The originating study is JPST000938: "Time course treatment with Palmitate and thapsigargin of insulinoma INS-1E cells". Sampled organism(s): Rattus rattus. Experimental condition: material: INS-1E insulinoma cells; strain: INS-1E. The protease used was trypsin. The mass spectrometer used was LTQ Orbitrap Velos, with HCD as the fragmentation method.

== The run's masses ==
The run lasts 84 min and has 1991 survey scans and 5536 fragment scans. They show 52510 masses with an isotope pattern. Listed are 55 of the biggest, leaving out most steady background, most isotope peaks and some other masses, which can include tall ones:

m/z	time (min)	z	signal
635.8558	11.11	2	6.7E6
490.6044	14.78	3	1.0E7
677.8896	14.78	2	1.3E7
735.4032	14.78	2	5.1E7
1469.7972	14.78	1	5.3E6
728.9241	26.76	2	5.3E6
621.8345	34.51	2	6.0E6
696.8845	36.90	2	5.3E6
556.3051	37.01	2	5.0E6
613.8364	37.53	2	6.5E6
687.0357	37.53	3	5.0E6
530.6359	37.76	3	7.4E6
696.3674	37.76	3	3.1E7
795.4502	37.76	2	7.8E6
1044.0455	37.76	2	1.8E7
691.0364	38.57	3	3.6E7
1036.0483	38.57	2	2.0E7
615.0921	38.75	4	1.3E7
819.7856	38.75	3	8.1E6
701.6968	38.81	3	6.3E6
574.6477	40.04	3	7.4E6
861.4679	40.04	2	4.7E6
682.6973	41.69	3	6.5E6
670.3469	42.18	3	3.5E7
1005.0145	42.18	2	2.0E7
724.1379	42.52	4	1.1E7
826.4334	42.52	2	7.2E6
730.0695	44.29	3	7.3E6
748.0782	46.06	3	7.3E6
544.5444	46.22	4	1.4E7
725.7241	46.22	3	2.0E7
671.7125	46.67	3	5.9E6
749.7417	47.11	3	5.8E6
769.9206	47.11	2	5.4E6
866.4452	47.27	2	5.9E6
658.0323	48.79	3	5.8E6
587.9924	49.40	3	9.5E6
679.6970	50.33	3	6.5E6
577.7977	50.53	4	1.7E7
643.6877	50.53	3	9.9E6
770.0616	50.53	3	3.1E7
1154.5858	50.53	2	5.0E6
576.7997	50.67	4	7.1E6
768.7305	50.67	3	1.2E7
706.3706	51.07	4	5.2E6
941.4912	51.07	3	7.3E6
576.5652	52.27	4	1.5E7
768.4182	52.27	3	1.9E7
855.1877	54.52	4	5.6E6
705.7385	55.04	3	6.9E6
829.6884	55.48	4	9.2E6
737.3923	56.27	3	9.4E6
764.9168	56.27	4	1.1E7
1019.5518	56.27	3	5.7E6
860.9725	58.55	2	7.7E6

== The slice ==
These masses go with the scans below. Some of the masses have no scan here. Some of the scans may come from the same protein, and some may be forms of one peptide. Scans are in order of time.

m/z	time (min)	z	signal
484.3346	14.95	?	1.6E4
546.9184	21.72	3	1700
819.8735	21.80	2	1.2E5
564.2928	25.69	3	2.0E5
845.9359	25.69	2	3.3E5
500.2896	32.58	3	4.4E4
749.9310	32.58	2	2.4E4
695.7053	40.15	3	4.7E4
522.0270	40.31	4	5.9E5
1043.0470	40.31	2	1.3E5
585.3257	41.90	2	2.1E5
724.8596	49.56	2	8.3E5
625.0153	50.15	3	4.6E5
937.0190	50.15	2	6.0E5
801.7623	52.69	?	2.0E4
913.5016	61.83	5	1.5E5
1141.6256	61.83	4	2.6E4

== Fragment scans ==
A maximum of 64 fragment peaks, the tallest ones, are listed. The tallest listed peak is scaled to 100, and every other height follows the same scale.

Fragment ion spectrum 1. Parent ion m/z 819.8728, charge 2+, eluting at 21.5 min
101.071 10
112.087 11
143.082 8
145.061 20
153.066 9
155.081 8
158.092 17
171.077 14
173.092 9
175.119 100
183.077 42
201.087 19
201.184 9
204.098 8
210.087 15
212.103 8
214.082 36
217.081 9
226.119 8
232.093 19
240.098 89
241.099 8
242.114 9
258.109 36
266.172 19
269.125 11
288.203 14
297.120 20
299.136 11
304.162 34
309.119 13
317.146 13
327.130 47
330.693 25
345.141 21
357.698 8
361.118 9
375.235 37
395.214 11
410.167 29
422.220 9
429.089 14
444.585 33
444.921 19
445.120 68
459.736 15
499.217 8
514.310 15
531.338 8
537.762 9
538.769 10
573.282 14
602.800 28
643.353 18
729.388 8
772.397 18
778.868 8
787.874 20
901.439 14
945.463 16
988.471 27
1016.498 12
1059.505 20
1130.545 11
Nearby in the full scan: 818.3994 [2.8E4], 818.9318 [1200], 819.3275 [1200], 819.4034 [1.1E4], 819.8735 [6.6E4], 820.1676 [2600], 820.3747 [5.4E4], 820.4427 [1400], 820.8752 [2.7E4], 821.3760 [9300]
Best hit: (ac)-ASGSM(ox)AASEEERSLR, 99%
From: cAMP-dependent protein kinase type I-alpha regulatory subunit (Prkar1a, P09456, Rattus norvegicus)
Peak annotations:
101.071 10 none
112.087 11 immonium R-NH3
143.082 8 AA internal
145.061 20 SG internal
153.066 9 none
155.081 8 none
158.092 17 y1-NH3
171.077 14 none
173.092 9 a2
175.119 100 y1
183.077 42 b2-H2O
201.087 19 b2
201.184 9 none
204.098 8 none
210.087 15 none
212.103 8 none
214.082 36 SGS-H2O internal
217.081 9 SE internal
226.119 8 none
232.093 19 SGS internal
240.098 89 b3-H2O
241.099 8 b3-H2O isotope
242.114 9 none
258.109 36 b3
266.172 19 none
269.125 11 none
288.203 14 y2
297.120 20 none
299.136 11 none
304.162 34 none
309.119 13 none
317.146 13 a4
327.130 47 b4-H2O
330.693 25 none
345.141 21 b4
357.698 8 none
361.118 9 none
375.235 37 y3
395.214 11 none
410.167 29 none
422.220 9 none
429.089 14 none
444.585 33 none
444.921 19 none
445.120 68 none
459.736 15 y7++
499.217 8 b6-CH4SO
514.310 15 y4-NH3
531.338 8 y4
537.762 9 none
538.769 10 y9++
573.282 14 none
602.800 28 none
643.353 18 y5-NH3
729.388 8 none
772.397 18 y6-NH3
778.868 8 none
787.874 20 precursor-CH4SO++
901.439 14 y7-NH3
945.463 16 none
988.471 27 y8-NH3
1016.498 12 none
1059.505 20 y9-NH3
1130.545 11 y10-NH3

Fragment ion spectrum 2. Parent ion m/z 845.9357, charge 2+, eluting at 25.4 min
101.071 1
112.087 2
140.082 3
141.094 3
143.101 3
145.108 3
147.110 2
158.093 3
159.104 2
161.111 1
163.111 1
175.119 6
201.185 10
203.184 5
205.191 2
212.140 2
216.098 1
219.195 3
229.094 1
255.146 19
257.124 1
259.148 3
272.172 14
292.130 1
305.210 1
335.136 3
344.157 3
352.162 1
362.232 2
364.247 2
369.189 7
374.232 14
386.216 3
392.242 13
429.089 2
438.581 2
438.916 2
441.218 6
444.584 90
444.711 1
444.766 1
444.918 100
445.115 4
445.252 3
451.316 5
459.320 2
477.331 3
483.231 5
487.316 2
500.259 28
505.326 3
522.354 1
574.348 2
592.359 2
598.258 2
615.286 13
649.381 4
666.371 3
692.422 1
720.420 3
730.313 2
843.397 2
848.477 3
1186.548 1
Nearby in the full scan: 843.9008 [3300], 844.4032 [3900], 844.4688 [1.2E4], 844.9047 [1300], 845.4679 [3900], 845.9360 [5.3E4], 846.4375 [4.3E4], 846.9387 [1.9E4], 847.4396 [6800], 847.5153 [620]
Best hit: (itraq8)-SLSGAQIDDNNPR, 99%
From: Dihydropyrimidinase-related protein 1 (Crmp1, Q62950, Rattus norvegicus)
Peak annotations:
101.071 1 immonium Q
112.087 2 immonium R-NH3
140.082 3 none
141.094 3 none
143.101 3 none
145.108 3 none
147.110 2 none
158.093 3 y1-NH3
159.104 2 none
161.111 1 none
163.111 1 none
175.119 6 y1
201.185 10 none
203.184 5 none
205.191 2 none
212.140 2 none
216.098 1 SGA internal
219.195 3 none
229.094 1 none
255.146 19 y2-NH3
257.124 1 GAQ internal
259.148 3 none
272.172 14 y2
292.130 1 none
305.210 1 cleaved tag
335.136 3 none
344.157 3 SGAQ internal
352.162 1 none
362.232 2 none
364.247 2 a1
369.189 7 y3-NH3
374.232 14 none
386.216 3 y3
392.242 13 b1
429.089 2 none
438.581 2 none
438.916 2 none
441.218 6 none
444.584 90 none
444.711 1 none
444.766 1 none
444.918 100 none
445.115 4 none
445.252 3 none
451.316 5 none
459.320 2 none
477.331 3 a2
483.231 5 y4-NH3
487.316 2 b2-H2O
500.259 28 y4
505.326 3 b2
522.354 1 none
574.348 2 b3-H2O
592.359 2 b3
598.258 2 y5-NH3
615.286 13 y5
649.381 4 b4
666.371 3 none
692.422 1 a5
720.420 3 b5
730.313 2 y6
843.397 2 y7
848.477 3 b6
1186.548 1 y11

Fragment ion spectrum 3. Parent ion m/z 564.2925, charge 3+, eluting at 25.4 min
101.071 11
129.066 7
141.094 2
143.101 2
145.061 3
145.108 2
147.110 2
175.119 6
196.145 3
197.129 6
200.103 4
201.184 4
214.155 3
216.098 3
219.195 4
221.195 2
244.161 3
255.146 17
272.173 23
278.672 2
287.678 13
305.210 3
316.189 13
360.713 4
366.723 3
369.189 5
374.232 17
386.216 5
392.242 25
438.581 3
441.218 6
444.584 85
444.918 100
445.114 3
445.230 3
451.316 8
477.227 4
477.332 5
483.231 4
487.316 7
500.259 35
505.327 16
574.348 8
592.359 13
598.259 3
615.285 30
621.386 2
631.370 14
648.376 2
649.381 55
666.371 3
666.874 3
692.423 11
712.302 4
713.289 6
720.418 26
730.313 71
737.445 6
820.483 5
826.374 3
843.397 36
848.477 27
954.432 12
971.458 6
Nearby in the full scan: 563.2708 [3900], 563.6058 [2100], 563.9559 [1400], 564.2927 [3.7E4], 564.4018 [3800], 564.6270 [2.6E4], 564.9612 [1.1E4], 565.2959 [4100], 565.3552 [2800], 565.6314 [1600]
Same neutral mass as scan 2, at another charge and at about the same time. Shared peaks include scan 2's b6, y1, y2, y3, y4, y5, y6 and y7.
Best hit: (itraq8)-SLSGAQIDDNNPR, 99%
From: Dihydropyrimidinase-related protein 1 (Crmp1, Q62950, Rattus norvegicus)
Peak annotations:
101.071 11 immonium Q
129.066 7 GA internal
141.094 2 none
143.101 2 none
145.061 3 SG internal
145.108 2 none
147.110 2 none
175.119 6 y1
196.145 3 none
197.129 6 none
200.103 4 AQ internal
201.184 4 none
214.155 3 none
216.098 3 SGA internal
219.195 4 none
221.195 2 none
244.161 3 none
255.146 17 y2-NH3
272.173 23 y2
278.672 2 none
287.678 13 none
305.210 3 cleaved tag
316.189 13 none
360.713 4 none
366.723 3 none
369.189 5 y3-NH3
374.232 17 none
386.216 5 y3
392.242 25 b1
438.581 3 none
441.218 6 none
444.584 85 none
444.918 100 none
445.114 3 none
445.230 3 none
451.316 8 none
477.227 4 y8-H2O++
477.332 5 a2
483.231 4 y4-NH3
487.316 7 b2-H2O
500.259 35 y4
505.327 16 b2
574.348 8 b3-H2O
592.359 13 b3
598.259 3 y5-NH3
615.285 30 y5
621.386 2 a4
631.370 14 b4-H2O
648.376 2 none
649.381 55 b4
666.371 3 none
666.874 3 none
692.423 11 a5
712.302 4 y6-H2O
713.289 6 y6-NH3
720.418 26 b5
730.313 71 y6
737.445 6 none
820.483 5 a6
826.374 3 y7-NH3
843.397 36 y7
848.477 27 b6
954.432 12 y8-NH3
971.458 6 y8

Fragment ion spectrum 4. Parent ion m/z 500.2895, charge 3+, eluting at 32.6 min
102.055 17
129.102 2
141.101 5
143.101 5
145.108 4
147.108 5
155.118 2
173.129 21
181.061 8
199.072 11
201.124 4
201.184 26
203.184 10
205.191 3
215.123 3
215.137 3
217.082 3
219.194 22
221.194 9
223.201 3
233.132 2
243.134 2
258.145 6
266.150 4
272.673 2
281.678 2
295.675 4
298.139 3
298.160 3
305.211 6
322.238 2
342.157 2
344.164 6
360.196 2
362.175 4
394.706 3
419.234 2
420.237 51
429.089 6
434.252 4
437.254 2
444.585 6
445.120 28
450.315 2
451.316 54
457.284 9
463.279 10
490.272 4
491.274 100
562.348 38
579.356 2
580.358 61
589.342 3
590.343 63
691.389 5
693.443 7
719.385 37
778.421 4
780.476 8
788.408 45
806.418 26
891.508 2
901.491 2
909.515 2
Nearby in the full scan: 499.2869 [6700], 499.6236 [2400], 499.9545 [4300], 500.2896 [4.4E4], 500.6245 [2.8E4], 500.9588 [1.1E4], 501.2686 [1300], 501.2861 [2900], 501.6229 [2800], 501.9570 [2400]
Best hit: (itraq8)-DAVESIEK(itraq8), 99%
From: alpha-1,2-Mannosidase (Edem2, A6KI53, Rattus norvegicus)
Peak annotations:
102.055 17 immonium E
129.102 2 none
141.101 5 none
143.101 5 none
145.108 4 none
147.108 5 none
155.118 2 none
173.129 21 SI-CO internal
181.061 8 none
199.072 11 ES-H2O internal
201.124 4 SI internal
201.184 26 none
203.184 10 none
205.191 3 none
215.123 3 none
215.137 3 IE-CO internal
217.082 3 ES internal
219.194 22 none
221.194 9 none
223.201 3 none
233.132 2 none
243.134 2 IE internal
258.145 6 none
266.150 4 none
272.673 2 none
281.678 2 y2-H2O++
295.675 4 none
298.139 3 none
298.160 3 none
305.211 6 cleaved tag
322.238 2 none
342.157 2 none
344.164 6 none
360.196 2 none
362.175 4 none
394.706 3 none
419.234 2 none
420.237 51 b1
429.089 6 none
434.252 4 none
437.254 2 none
444.585 6 none
445.120 28 none
450.315 2 none
451.316 54 y1
457.284 9 none
463.279 10 a2
490.272 4 none
491.274 100 b2
562.348 38 a3
579.356 2 none
580.358 61 y2
589.342 3 none
590.343 63 b3
691.389 5 a4
693.443 7 y3
719.385 37 b4
778.421 4 a5
780.476 8 y4
788.408 45 b5-H2O
806.418 26 b5
891.508 2 y5-H2O
901.491 2 b6-H2O
909.515 2 y5

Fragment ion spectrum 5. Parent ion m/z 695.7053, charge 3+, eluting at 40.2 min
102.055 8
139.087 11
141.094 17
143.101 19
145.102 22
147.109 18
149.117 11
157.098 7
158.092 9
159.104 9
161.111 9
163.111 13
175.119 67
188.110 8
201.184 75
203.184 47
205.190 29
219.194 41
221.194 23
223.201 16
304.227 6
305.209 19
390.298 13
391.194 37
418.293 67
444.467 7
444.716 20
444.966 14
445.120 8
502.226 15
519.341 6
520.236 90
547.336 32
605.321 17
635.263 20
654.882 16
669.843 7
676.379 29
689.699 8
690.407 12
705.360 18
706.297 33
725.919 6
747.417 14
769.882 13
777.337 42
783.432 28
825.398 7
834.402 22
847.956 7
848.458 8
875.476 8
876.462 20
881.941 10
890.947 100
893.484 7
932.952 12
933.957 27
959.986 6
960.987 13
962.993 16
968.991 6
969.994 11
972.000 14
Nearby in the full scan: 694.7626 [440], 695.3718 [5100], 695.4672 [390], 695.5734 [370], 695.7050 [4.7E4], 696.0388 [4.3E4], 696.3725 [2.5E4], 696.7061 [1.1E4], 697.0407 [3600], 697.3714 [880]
Best hit: (itraq8)-LEEAEK(itraq8)AADESER, 90%
From: Tropomyosin alpha-4 chain (Tpm4, P09495, Rattus norvegicus) (or a close relative)
Peak annotations:
102.055 8 immonium E
139.087 11 none
141.094 17 none
143.101 19 none
145.102 22 none
147.109 18 none
149.117 11 none
157.098 7 none
158.092 9 y1-NH3
159.104 9 none
161.111 9 none
163.111 13 none
175.119 67 y1
188.110 8 none
201.184 75 none
203.184 47 none
205.190 29 none
219.194 41 none
221.194 23 none
223.201 16 none
304.227 6 none
305.209 19 cleaved tag
390.298 13 a1
391.194 37 y3
418.293 67 b1
444.467 7 none
444.716 20 none
444.966 14 none
445.120 8 none
502.226 15 y4-H2O
519.341 6 a2
520.236 90 y4
547.336 32 b2
605.321 17 y8++
635.263 20 y5
654.882 16 b6++
669.843 7 y9++
676.379 29 b3
689.699 8 precursor-H2O+++
690.407 12 b7++
705.360 18 y10++
706.297 33 y6
725.919 6 b8++
747.417 14 b4
769.882 13 y11++
777.337 42 y7
783.432 28 b9++
825.398 7 y12-H2O++
834.402 22 y12++
847.956 7 b10++
848.458 8 a5
875.476 8 none
876.462 20 b5
881.941 10 none
890.947 100 none
893.484 7 none
932.952 12 none
933.957 27 none
959.986 6 none
960.987 13 none
962.993 16 none
968.991 6 none
969.994 11 none
972.000 14 none

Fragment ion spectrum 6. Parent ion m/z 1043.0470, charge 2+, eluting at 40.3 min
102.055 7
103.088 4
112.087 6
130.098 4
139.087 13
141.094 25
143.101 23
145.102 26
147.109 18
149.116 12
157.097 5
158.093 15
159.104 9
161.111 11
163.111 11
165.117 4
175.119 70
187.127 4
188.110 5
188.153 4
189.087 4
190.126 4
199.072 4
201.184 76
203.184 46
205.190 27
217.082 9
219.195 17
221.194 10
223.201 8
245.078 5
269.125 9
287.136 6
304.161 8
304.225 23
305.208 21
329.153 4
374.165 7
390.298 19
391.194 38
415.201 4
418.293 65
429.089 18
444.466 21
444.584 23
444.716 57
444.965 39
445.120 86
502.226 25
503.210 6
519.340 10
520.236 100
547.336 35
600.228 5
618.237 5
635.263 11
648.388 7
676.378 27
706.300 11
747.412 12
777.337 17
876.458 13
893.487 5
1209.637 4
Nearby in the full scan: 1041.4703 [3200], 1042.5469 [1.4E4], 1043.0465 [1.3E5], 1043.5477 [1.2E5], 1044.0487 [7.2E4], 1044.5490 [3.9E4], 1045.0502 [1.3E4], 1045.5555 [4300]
The same neutral mass as scan 5, in a different charge state and at about the same time. Recurring here: scan 5's b4, b5, y1, y3, y4, y5, y6 and y7.
Best hit: (itraq8)-LEEAEK(itraq8)AADESER, 99%
From: Tropomyosin alpha-4 chain (Tpm4, P09495, Rattus norvegicus) (or a close relative)
Peak annotations:
102.055 7 immonium E
103.088 4 none
112.087 6 immonium R-NH3
130.098 4 none
139.087 13 none
141.094 25 none
143.101 23 none
145.102 26 none
147.109 18 none
149.116 12 none
157.097 5 none
158.093 15 y1-NH3
159.104 9 none
161.111 11 none
163.111 11 none
165.117 4 none
175.119 70 y1
187.127 4 none
188.110 5 none
188.153 4 none
189.087 4 ES-CO internal
190.126 4 none
199.072 4 ES-H2O internal
201.184 76 none
203.184 46 none
205.190 27 none
217.082 9 ES internal
219.195 17 none
221.194 10 none
223.201 8 none
245.078 5 DE internal
269.125 9 none
287.136 6 y2-NH3
304.161 8 y2
304.225 23 none
305.208 21 cleaved tag
329.153 4 none
374.165 7 y3-NH3
390.298 19 a1
391.194 38 y3
415.201 4 none
418.293 65 b1
429.089 18 none
444.466 21 none
444.584 23 none
444.716 57 none
444.965 39 none
445.120 86 none
502.226 25 y4-H2O
503.210 6 y4-NH3
519.340 10 a2
520.236 100 y4
547.336 35 b2
600.228 5 none
618.237 5 y5-NH3
635.263 11 y5
648.388 7 a3
676.378 27 b3
706.300 11 y6
747.412 12 b4
777.337 17 y7
876.458 13 b5
893.487 5 none
1209.637 4 y8

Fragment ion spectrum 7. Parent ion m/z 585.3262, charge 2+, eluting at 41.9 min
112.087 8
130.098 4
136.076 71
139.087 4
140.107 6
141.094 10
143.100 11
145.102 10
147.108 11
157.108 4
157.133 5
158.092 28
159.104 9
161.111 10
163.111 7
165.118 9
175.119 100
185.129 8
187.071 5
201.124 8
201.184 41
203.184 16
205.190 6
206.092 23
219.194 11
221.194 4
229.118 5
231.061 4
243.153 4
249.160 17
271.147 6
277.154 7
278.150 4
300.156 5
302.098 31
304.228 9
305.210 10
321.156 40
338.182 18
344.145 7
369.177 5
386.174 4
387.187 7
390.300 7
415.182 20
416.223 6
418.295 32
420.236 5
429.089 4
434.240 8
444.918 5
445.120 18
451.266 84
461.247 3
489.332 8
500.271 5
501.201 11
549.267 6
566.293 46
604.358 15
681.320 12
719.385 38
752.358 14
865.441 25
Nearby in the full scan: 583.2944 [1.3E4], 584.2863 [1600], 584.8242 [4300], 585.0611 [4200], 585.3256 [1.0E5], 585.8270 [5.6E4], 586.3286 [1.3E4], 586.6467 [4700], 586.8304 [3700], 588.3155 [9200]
Best hit: (itraq8)-LADDLYR, 99%
From: Attractin (Atrn, Q99J86, Rattus norvegicus)
Peak annotations:
112.087 8 immonium R-NH3
130.098 4 none
136.076 71 immonium Y
139.087 4 none
140.107 6 none
141.094 10 none
143.100 11 none
145.102 10 none
147.108 11 none
157.108 4 y1-H2O
157.133 5 none
158.092 28 y1-NH3
159.104 9 none
161.111 10 none
163.111 7 none
165.118 9 none
175.119 100 y1
185.129 8 none
187.071 5 AD internal
201.124 8 DL-CO internal
201.184 41 none
203.184 16 none
205.190 6 none
206.092 23 none
219.194 11 none
221.194 4 none
229.118 5 DL internal
231.061 4 DD internal
243.153 4 none
249.160 17 LY-CO internal
271.147 6 none
277.154 7 LY internal
278.150 4 none
300.156 5 none
302.098 31 ADD internal
304.228 9 none
305.210 10 cleaved tag
321.156 40 y2-NH3
338.182 18 y2
344.145 7 DDL internal
369.177 5 none
386.174 4 none
387.187 7 none
390.300 7 a1
415.182 20 ADDL internal
416.223 6 none
418.295 32 b1
420.236 5 none
429.089 4 none
434.240 8 y3-NH3
444.918 5 none
445.120 18 none
451.266 84 y3
461.247 3 none
489.332 8 b2
500.271 5 none
501.201 11 none
549.267 6 y4-NH3
566.293 46 y4
604.358 15 b3
681.320 12 y5
719.385 38 b4
752.358 14 y6
865.441 25 none

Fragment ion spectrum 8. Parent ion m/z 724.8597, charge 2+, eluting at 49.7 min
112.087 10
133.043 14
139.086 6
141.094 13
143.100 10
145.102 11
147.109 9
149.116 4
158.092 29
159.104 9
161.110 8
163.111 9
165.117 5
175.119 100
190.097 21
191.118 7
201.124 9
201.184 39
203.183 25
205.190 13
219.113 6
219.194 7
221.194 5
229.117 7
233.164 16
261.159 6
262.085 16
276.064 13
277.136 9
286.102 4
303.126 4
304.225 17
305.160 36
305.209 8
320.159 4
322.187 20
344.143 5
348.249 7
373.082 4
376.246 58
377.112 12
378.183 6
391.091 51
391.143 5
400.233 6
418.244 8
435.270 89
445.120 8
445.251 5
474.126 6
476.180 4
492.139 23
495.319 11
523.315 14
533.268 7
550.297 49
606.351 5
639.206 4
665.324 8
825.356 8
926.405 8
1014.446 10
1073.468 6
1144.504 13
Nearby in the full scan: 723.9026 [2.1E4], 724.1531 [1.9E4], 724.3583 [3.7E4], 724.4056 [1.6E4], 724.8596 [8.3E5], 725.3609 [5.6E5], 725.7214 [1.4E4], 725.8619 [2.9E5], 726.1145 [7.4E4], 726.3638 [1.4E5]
Best hit: (itraq8)-AFTC(cam)DDLFR, 99%
From: N-alpha-acetyltransferase 20 (Naa20, F7FBG0, Rattus norvegicus)
Peak annotations:
112.087 10 immonium R-NH3
133.043 14 immonium C(cam)
139.086 6 none
141.094 13 none
143.100 10 none
145.102 11 none
147.109 9 none
149.116 4 none
158.092 29 y1-NH3
159.104 9 none
161.110 8 none
163.111 9 none
165.117 5 none
175.119 100 y1
190.097 21 none
191.118 7 none
201.124 9 DL-CO internal
201.184 39 none
203.183 25 none
205.190 13 none
219.113 6 none
219.194 7 none
221.194 5 none
229.117 7 DL internal
233.164 16 LF-CO internal
261.159 6 LF internal
262.085 16 TC(cam) internal
276.064 13 C(cam)D internal
277.136 9 none
286.102 4 none
303.126 4 none
304.225 17 none
305.160 36 y2-NH3
305.209 8 cleaved tag
320.159 4 none
322.187 20 y2
344.143 5 DDL internal
348.249 7 a1
373.082 4 none
376.246 58 b1
377.112 12 TC(cam)D internal
378.183 6 none
391.091 51 C(cam)DD internal
391.143 5 none
400.233 6 none
418.244 8 y3-NH3
435.270 89 y3
445.120 8 none
445.251 5 none
474.126 6 none
476.180 4 none
492.139 23 TC(cam)DD internal
495.319 11 a2
523.315 14 b2
533.268 7 y4-NH3
550.297 49 y4
606.351 5 b3-H2O
639.206 4 none
665.324 8 y5
825.356 8 y6
926.405 8 y7
1014.446 10 b6
1073.468 6 y8
1144.504 13 none

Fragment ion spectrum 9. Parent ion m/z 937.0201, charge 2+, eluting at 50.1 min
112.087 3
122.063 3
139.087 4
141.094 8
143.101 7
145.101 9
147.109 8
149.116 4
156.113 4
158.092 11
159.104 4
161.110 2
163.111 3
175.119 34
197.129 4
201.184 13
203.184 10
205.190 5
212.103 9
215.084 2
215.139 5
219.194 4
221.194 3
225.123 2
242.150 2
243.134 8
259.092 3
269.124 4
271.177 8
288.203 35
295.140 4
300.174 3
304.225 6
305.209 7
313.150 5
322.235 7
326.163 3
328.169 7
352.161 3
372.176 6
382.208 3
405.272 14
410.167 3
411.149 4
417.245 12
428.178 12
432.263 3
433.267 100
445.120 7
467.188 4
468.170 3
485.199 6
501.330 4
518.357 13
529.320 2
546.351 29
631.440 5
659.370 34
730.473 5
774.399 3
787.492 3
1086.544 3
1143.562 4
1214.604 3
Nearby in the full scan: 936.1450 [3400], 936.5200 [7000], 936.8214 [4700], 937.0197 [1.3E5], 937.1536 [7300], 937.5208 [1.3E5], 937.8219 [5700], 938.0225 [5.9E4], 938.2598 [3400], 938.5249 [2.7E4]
Best hit: (itraq8)-QLLAGPNTDLEELR, 99%
From: TBC1 domain family, member 22a (Tbc1d22a, A0A8I5ZPV1, Rattus norvegicus)
Peak annotations:
112.087 3 immonium R-NH3
122.063 3 none
139.087 4 none
141.094 8 none
143.101 7 none
145.101 9 none
147.109 8 none
149.116 4 none
156.113 4 none
158.092 11 y1-NH3
159.104 4 none
161.110 2 none
163.111 3 none
175.119 34 y1
197.129 4 none
201.184 13 none
203.184 10 none
205.190 5 none
212.103 9 PN internal
215.084 2 none
215.139 5 LE-CO internal
219.194 4 none
221.194 3 none
225.123 2 LE-H2O internal
242.150 2 LAG internal
243.134 8 LE internal
259.092 3 EE internal
269.124 4 GPN internal
271.177 8 y2-NH3
288.203 35 y2
295.140 4 PNT-H2O internal
300.174 3 none
304.225 6 none
305.209 7 cleaved tag
313.150 5 PNT internal
322.235 7 none
326.163 3 none
328.169 7 none
352.161 3 none
372.176 6 LEE internal
382.208 3 none
405.272 14 a1
410.167 3 none
411.149 4 none
417.245 12 y3
428.178 12 PNTD internal
432.263 3 none
433.267 100 b1
445.120 7 none
467.188 4 none
468.170 3 none
485.199 6 none
501.330 4 none
518.357 13 a2
529.320 2 b2-NH3
546.351 29 b2
631.440 5 a3
659.370 34 y5
730.473 5 b4
774.399 3 y6
787.492 3 b5
1086.544 3 y9
1143.562 4 y10
1214.604 3 y11

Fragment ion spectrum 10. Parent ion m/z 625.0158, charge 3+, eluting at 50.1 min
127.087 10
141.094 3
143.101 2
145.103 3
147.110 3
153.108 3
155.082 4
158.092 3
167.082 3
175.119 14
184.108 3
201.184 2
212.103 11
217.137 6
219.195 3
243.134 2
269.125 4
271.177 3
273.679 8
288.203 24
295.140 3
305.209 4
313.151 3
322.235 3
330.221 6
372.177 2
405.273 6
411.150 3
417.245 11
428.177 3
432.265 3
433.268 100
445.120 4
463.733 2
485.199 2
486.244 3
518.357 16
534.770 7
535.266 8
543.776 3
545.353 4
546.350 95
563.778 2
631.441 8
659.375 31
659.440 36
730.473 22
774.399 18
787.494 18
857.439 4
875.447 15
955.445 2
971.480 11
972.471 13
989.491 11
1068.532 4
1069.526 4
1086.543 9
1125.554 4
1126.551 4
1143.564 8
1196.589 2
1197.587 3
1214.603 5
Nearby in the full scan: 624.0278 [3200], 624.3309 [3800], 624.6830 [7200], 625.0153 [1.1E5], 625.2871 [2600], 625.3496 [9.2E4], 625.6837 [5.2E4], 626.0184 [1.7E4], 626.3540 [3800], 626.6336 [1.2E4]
The same neutral mass as scan 9, in a different charge state and at about the same time. Shared peaks include scan 9's y1, y2, y3, y5, y6, y9, y10 and y11.
Best hit: (itraq8)-QLLAGPNTDLEELR, 99%
From: TBC1 domain family, member 22a (Tbc1d22a, A0A8I5ZPV1, Rattus norvegicus)
Peak annotations:
127.087 10 GP-CO internal
141.094 3 none
143.101 2 none
145.103 3 none
147.110 3 none
153.108 3 none
155.082 4 GP internal
158.092 3 y1-NH3
167.082 3 none
175.119 14 y1
184.108 3 PN-CO internal
201.184 2 none
212.103 11 PN internal
217.137 6 none
219.195 3 none
243.134 2 LE internal
269.125 4 GPN internal
271.177 3 y2-NH3
273.679 8 none
288.203 24 y2
295.140 3 PNT-H2O internal
305.209 4 cleaved tag
313.151 3 PNT internal
322.235 3 none
330.221 6 none
372.177 2 LEE internal
405.273 6 a1
411.150 3 none
417.245 11 y3
428.177 3 PNTD internal
432.265 3 none
433.268 100 b1
445.120 4 none
463.733 2 none
485.199 2 none
486.244 3 y8-H2O++
518.357 16 a2
534.770 7 y9-H2O++
535.266 8 y9-NH3++
543.776 3 y9++
545.353 4 none
546.350 95 b2
563.778 2 y10-NH3++
631.441 8 a3
659.375 31 y5
659.440 36 b3
730.473 22 b4
774.399 18 y6
787.494 18 b5
857.439 4 y7-H2O
875.447 15 y7
955.445 2 none
971.480 11 y8-H2O
972.471 13 y8-NH3
989.491 11 y8
1068.532 4 y9-H2O
1069.526 4 y9-NH3
1086.543 9 y9
1125.554 4 y10-H2O
1126.551 4 y10-H2O isotope
1143.564 8 y10
1196.589 2 y11-H2O
1197.587 3 y11-H2O isotope
1214.603 5 y11

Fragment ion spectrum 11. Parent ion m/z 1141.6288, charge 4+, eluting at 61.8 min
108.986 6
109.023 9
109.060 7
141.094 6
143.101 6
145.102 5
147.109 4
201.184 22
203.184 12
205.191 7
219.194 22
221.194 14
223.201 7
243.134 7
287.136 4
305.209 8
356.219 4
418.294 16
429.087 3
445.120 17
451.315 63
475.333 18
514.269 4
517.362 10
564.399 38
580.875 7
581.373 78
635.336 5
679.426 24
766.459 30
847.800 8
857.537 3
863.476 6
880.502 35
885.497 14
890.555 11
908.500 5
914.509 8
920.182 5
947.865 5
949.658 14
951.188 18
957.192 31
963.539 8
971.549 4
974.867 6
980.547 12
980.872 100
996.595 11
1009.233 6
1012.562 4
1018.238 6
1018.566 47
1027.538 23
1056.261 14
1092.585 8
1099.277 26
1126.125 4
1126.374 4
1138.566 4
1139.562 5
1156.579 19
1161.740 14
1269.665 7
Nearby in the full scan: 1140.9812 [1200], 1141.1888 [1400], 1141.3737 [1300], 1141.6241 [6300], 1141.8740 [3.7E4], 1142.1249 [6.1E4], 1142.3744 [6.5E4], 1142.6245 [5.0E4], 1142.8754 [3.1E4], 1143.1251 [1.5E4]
Best hit: (itraq8)-IVK(itraq8)PNGEK(itraq8)PDEFESGISQALLELEM(ox)NSDLK(itraq8), 99%
From: Small ribosomal subunit protein eS7 (Rps7, P62083, Rattus norvegicus)
Peak annotations:
108.986 6 none
109.023 9 none
109.060 7 none
141.094 6 none
143.101 6 none
145.102 5 none
147.109 4 none
201.184 22 none
203.184 12 none
205.191 7 none
219.194 22 none
221.194 14 none
223.201 7 none
243.134 7 none
287.136 4 SQA internal
305.209 8 cleaved tag
356.219 4 LLE internal
418.294 16 b1
429.087 3 none
445.120 17 none
451.315 63 y1
475.333 18 b3++
514.269 4 y6++
517.362 10 b2
564.399 38 y2
580.875 7 b5++
581.373 78 none
635.336 5 y8++
679.426 24 y3
766.459 30 y4
847.800 8 none
857.537 3 none
863.476 6 y5-NH3
880.502 35 y5
885.497 14 none
890.555 11 none
908.500 5 none
914.509 8 none
920.182 5 none
947.865 5 none
949.658 14 b3
951.188 18 none
957.192 31 none
963.539 8 y6-CH4SO
971.549 4 none
974.867 6 none
980.547 12 b19+++
980.872 100 none
996.595 11 none
1009.233 6 none
1012.562 4 none
1018.238 6 b20+++
1018.566 47 none
1027.538 23 y6
1056.261 14 none
1092.585 8 y7-CH4SO
1099.277 26 none
1126.125 4 none
1126.374 4 none
1138.566 4 y7-H2O
1139.562 5 y7-NH3
1156.579 19 y7
1161.740 14 none
1269.665 7 y8

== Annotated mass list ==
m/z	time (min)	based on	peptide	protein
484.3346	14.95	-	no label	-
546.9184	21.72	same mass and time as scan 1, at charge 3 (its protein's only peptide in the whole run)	(ac)-ASGSM(ox)AASEEERSLR	Prkar1a (rests on one peptide)
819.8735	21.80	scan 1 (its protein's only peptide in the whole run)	(ac)-ASGSM(ox)AASEEERSLR	Prkar1a (rests on one peptide)
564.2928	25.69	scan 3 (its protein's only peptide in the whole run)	(itraq8)-SLSGAQIDDNNPR	Crmp1 (rests on one peptide)
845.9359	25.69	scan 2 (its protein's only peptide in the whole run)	(itraq8)-SLSGAQIDDNNPR	Crmp1 (rests on one peptide)
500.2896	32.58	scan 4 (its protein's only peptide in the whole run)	(itraq8)-DAVESIEK(itraq8)	Edem2 (rests on one peptide)
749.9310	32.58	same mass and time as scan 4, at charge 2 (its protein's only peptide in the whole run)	(itraq8)-DAVESIEK(itraq8)	Edem2 (rests on one peptide)
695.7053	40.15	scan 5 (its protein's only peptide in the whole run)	(itraq8)-LEEAEK(itraq8)AADESER	Tpm4 (or a close relative) (rests on one peptide)
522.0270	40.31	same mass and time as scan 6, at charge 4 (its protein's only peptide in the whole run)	(itraq8)-LEEAEK(itraq8)AADESER	Tpm4 (or a close relative) (rests on one peptide)
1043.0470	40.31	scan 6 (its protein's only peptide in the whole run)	(itraq8)-LEEAEK(itraq8)AADESER	Tpm4 (or a close relative) (rests on one peptide)
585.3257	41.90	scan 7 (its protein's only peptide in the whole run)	(itraq8)-LADDLYR	Atrn (rests on one peptide)
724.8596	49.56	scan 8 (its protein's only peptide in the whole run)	(itraq8)-AFTC(cam)DDLFR	Naa20 (rests on one peptide)
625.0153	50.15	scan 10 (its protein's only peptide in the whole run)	(itraq8)-QLLAGPNTDLEELR	Tbc1d22a (rests on one peptide)
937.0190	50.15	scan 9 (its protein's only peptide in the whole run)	(itraq8)-QLLAGPNTDLEELR	Tbc1d22a (rests on one peptide)
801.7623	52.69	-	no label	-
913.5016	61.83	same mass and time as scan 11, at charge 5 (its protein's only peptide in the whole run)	(itraq8)-IVK(itraq8)PNGEK(itraq8)PDEFESGISQALLELEM(ox)NSDLK(itraq8)	Rps7 (rests on one peptide)
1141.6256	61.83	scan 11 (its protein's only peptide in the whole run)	(itraq8)-IVK(itraq8)PNGEK(itraq8)PDEFESGISQALLELEM(ox)NSDLK(itraq8)	Rps7 (rests on one peptide)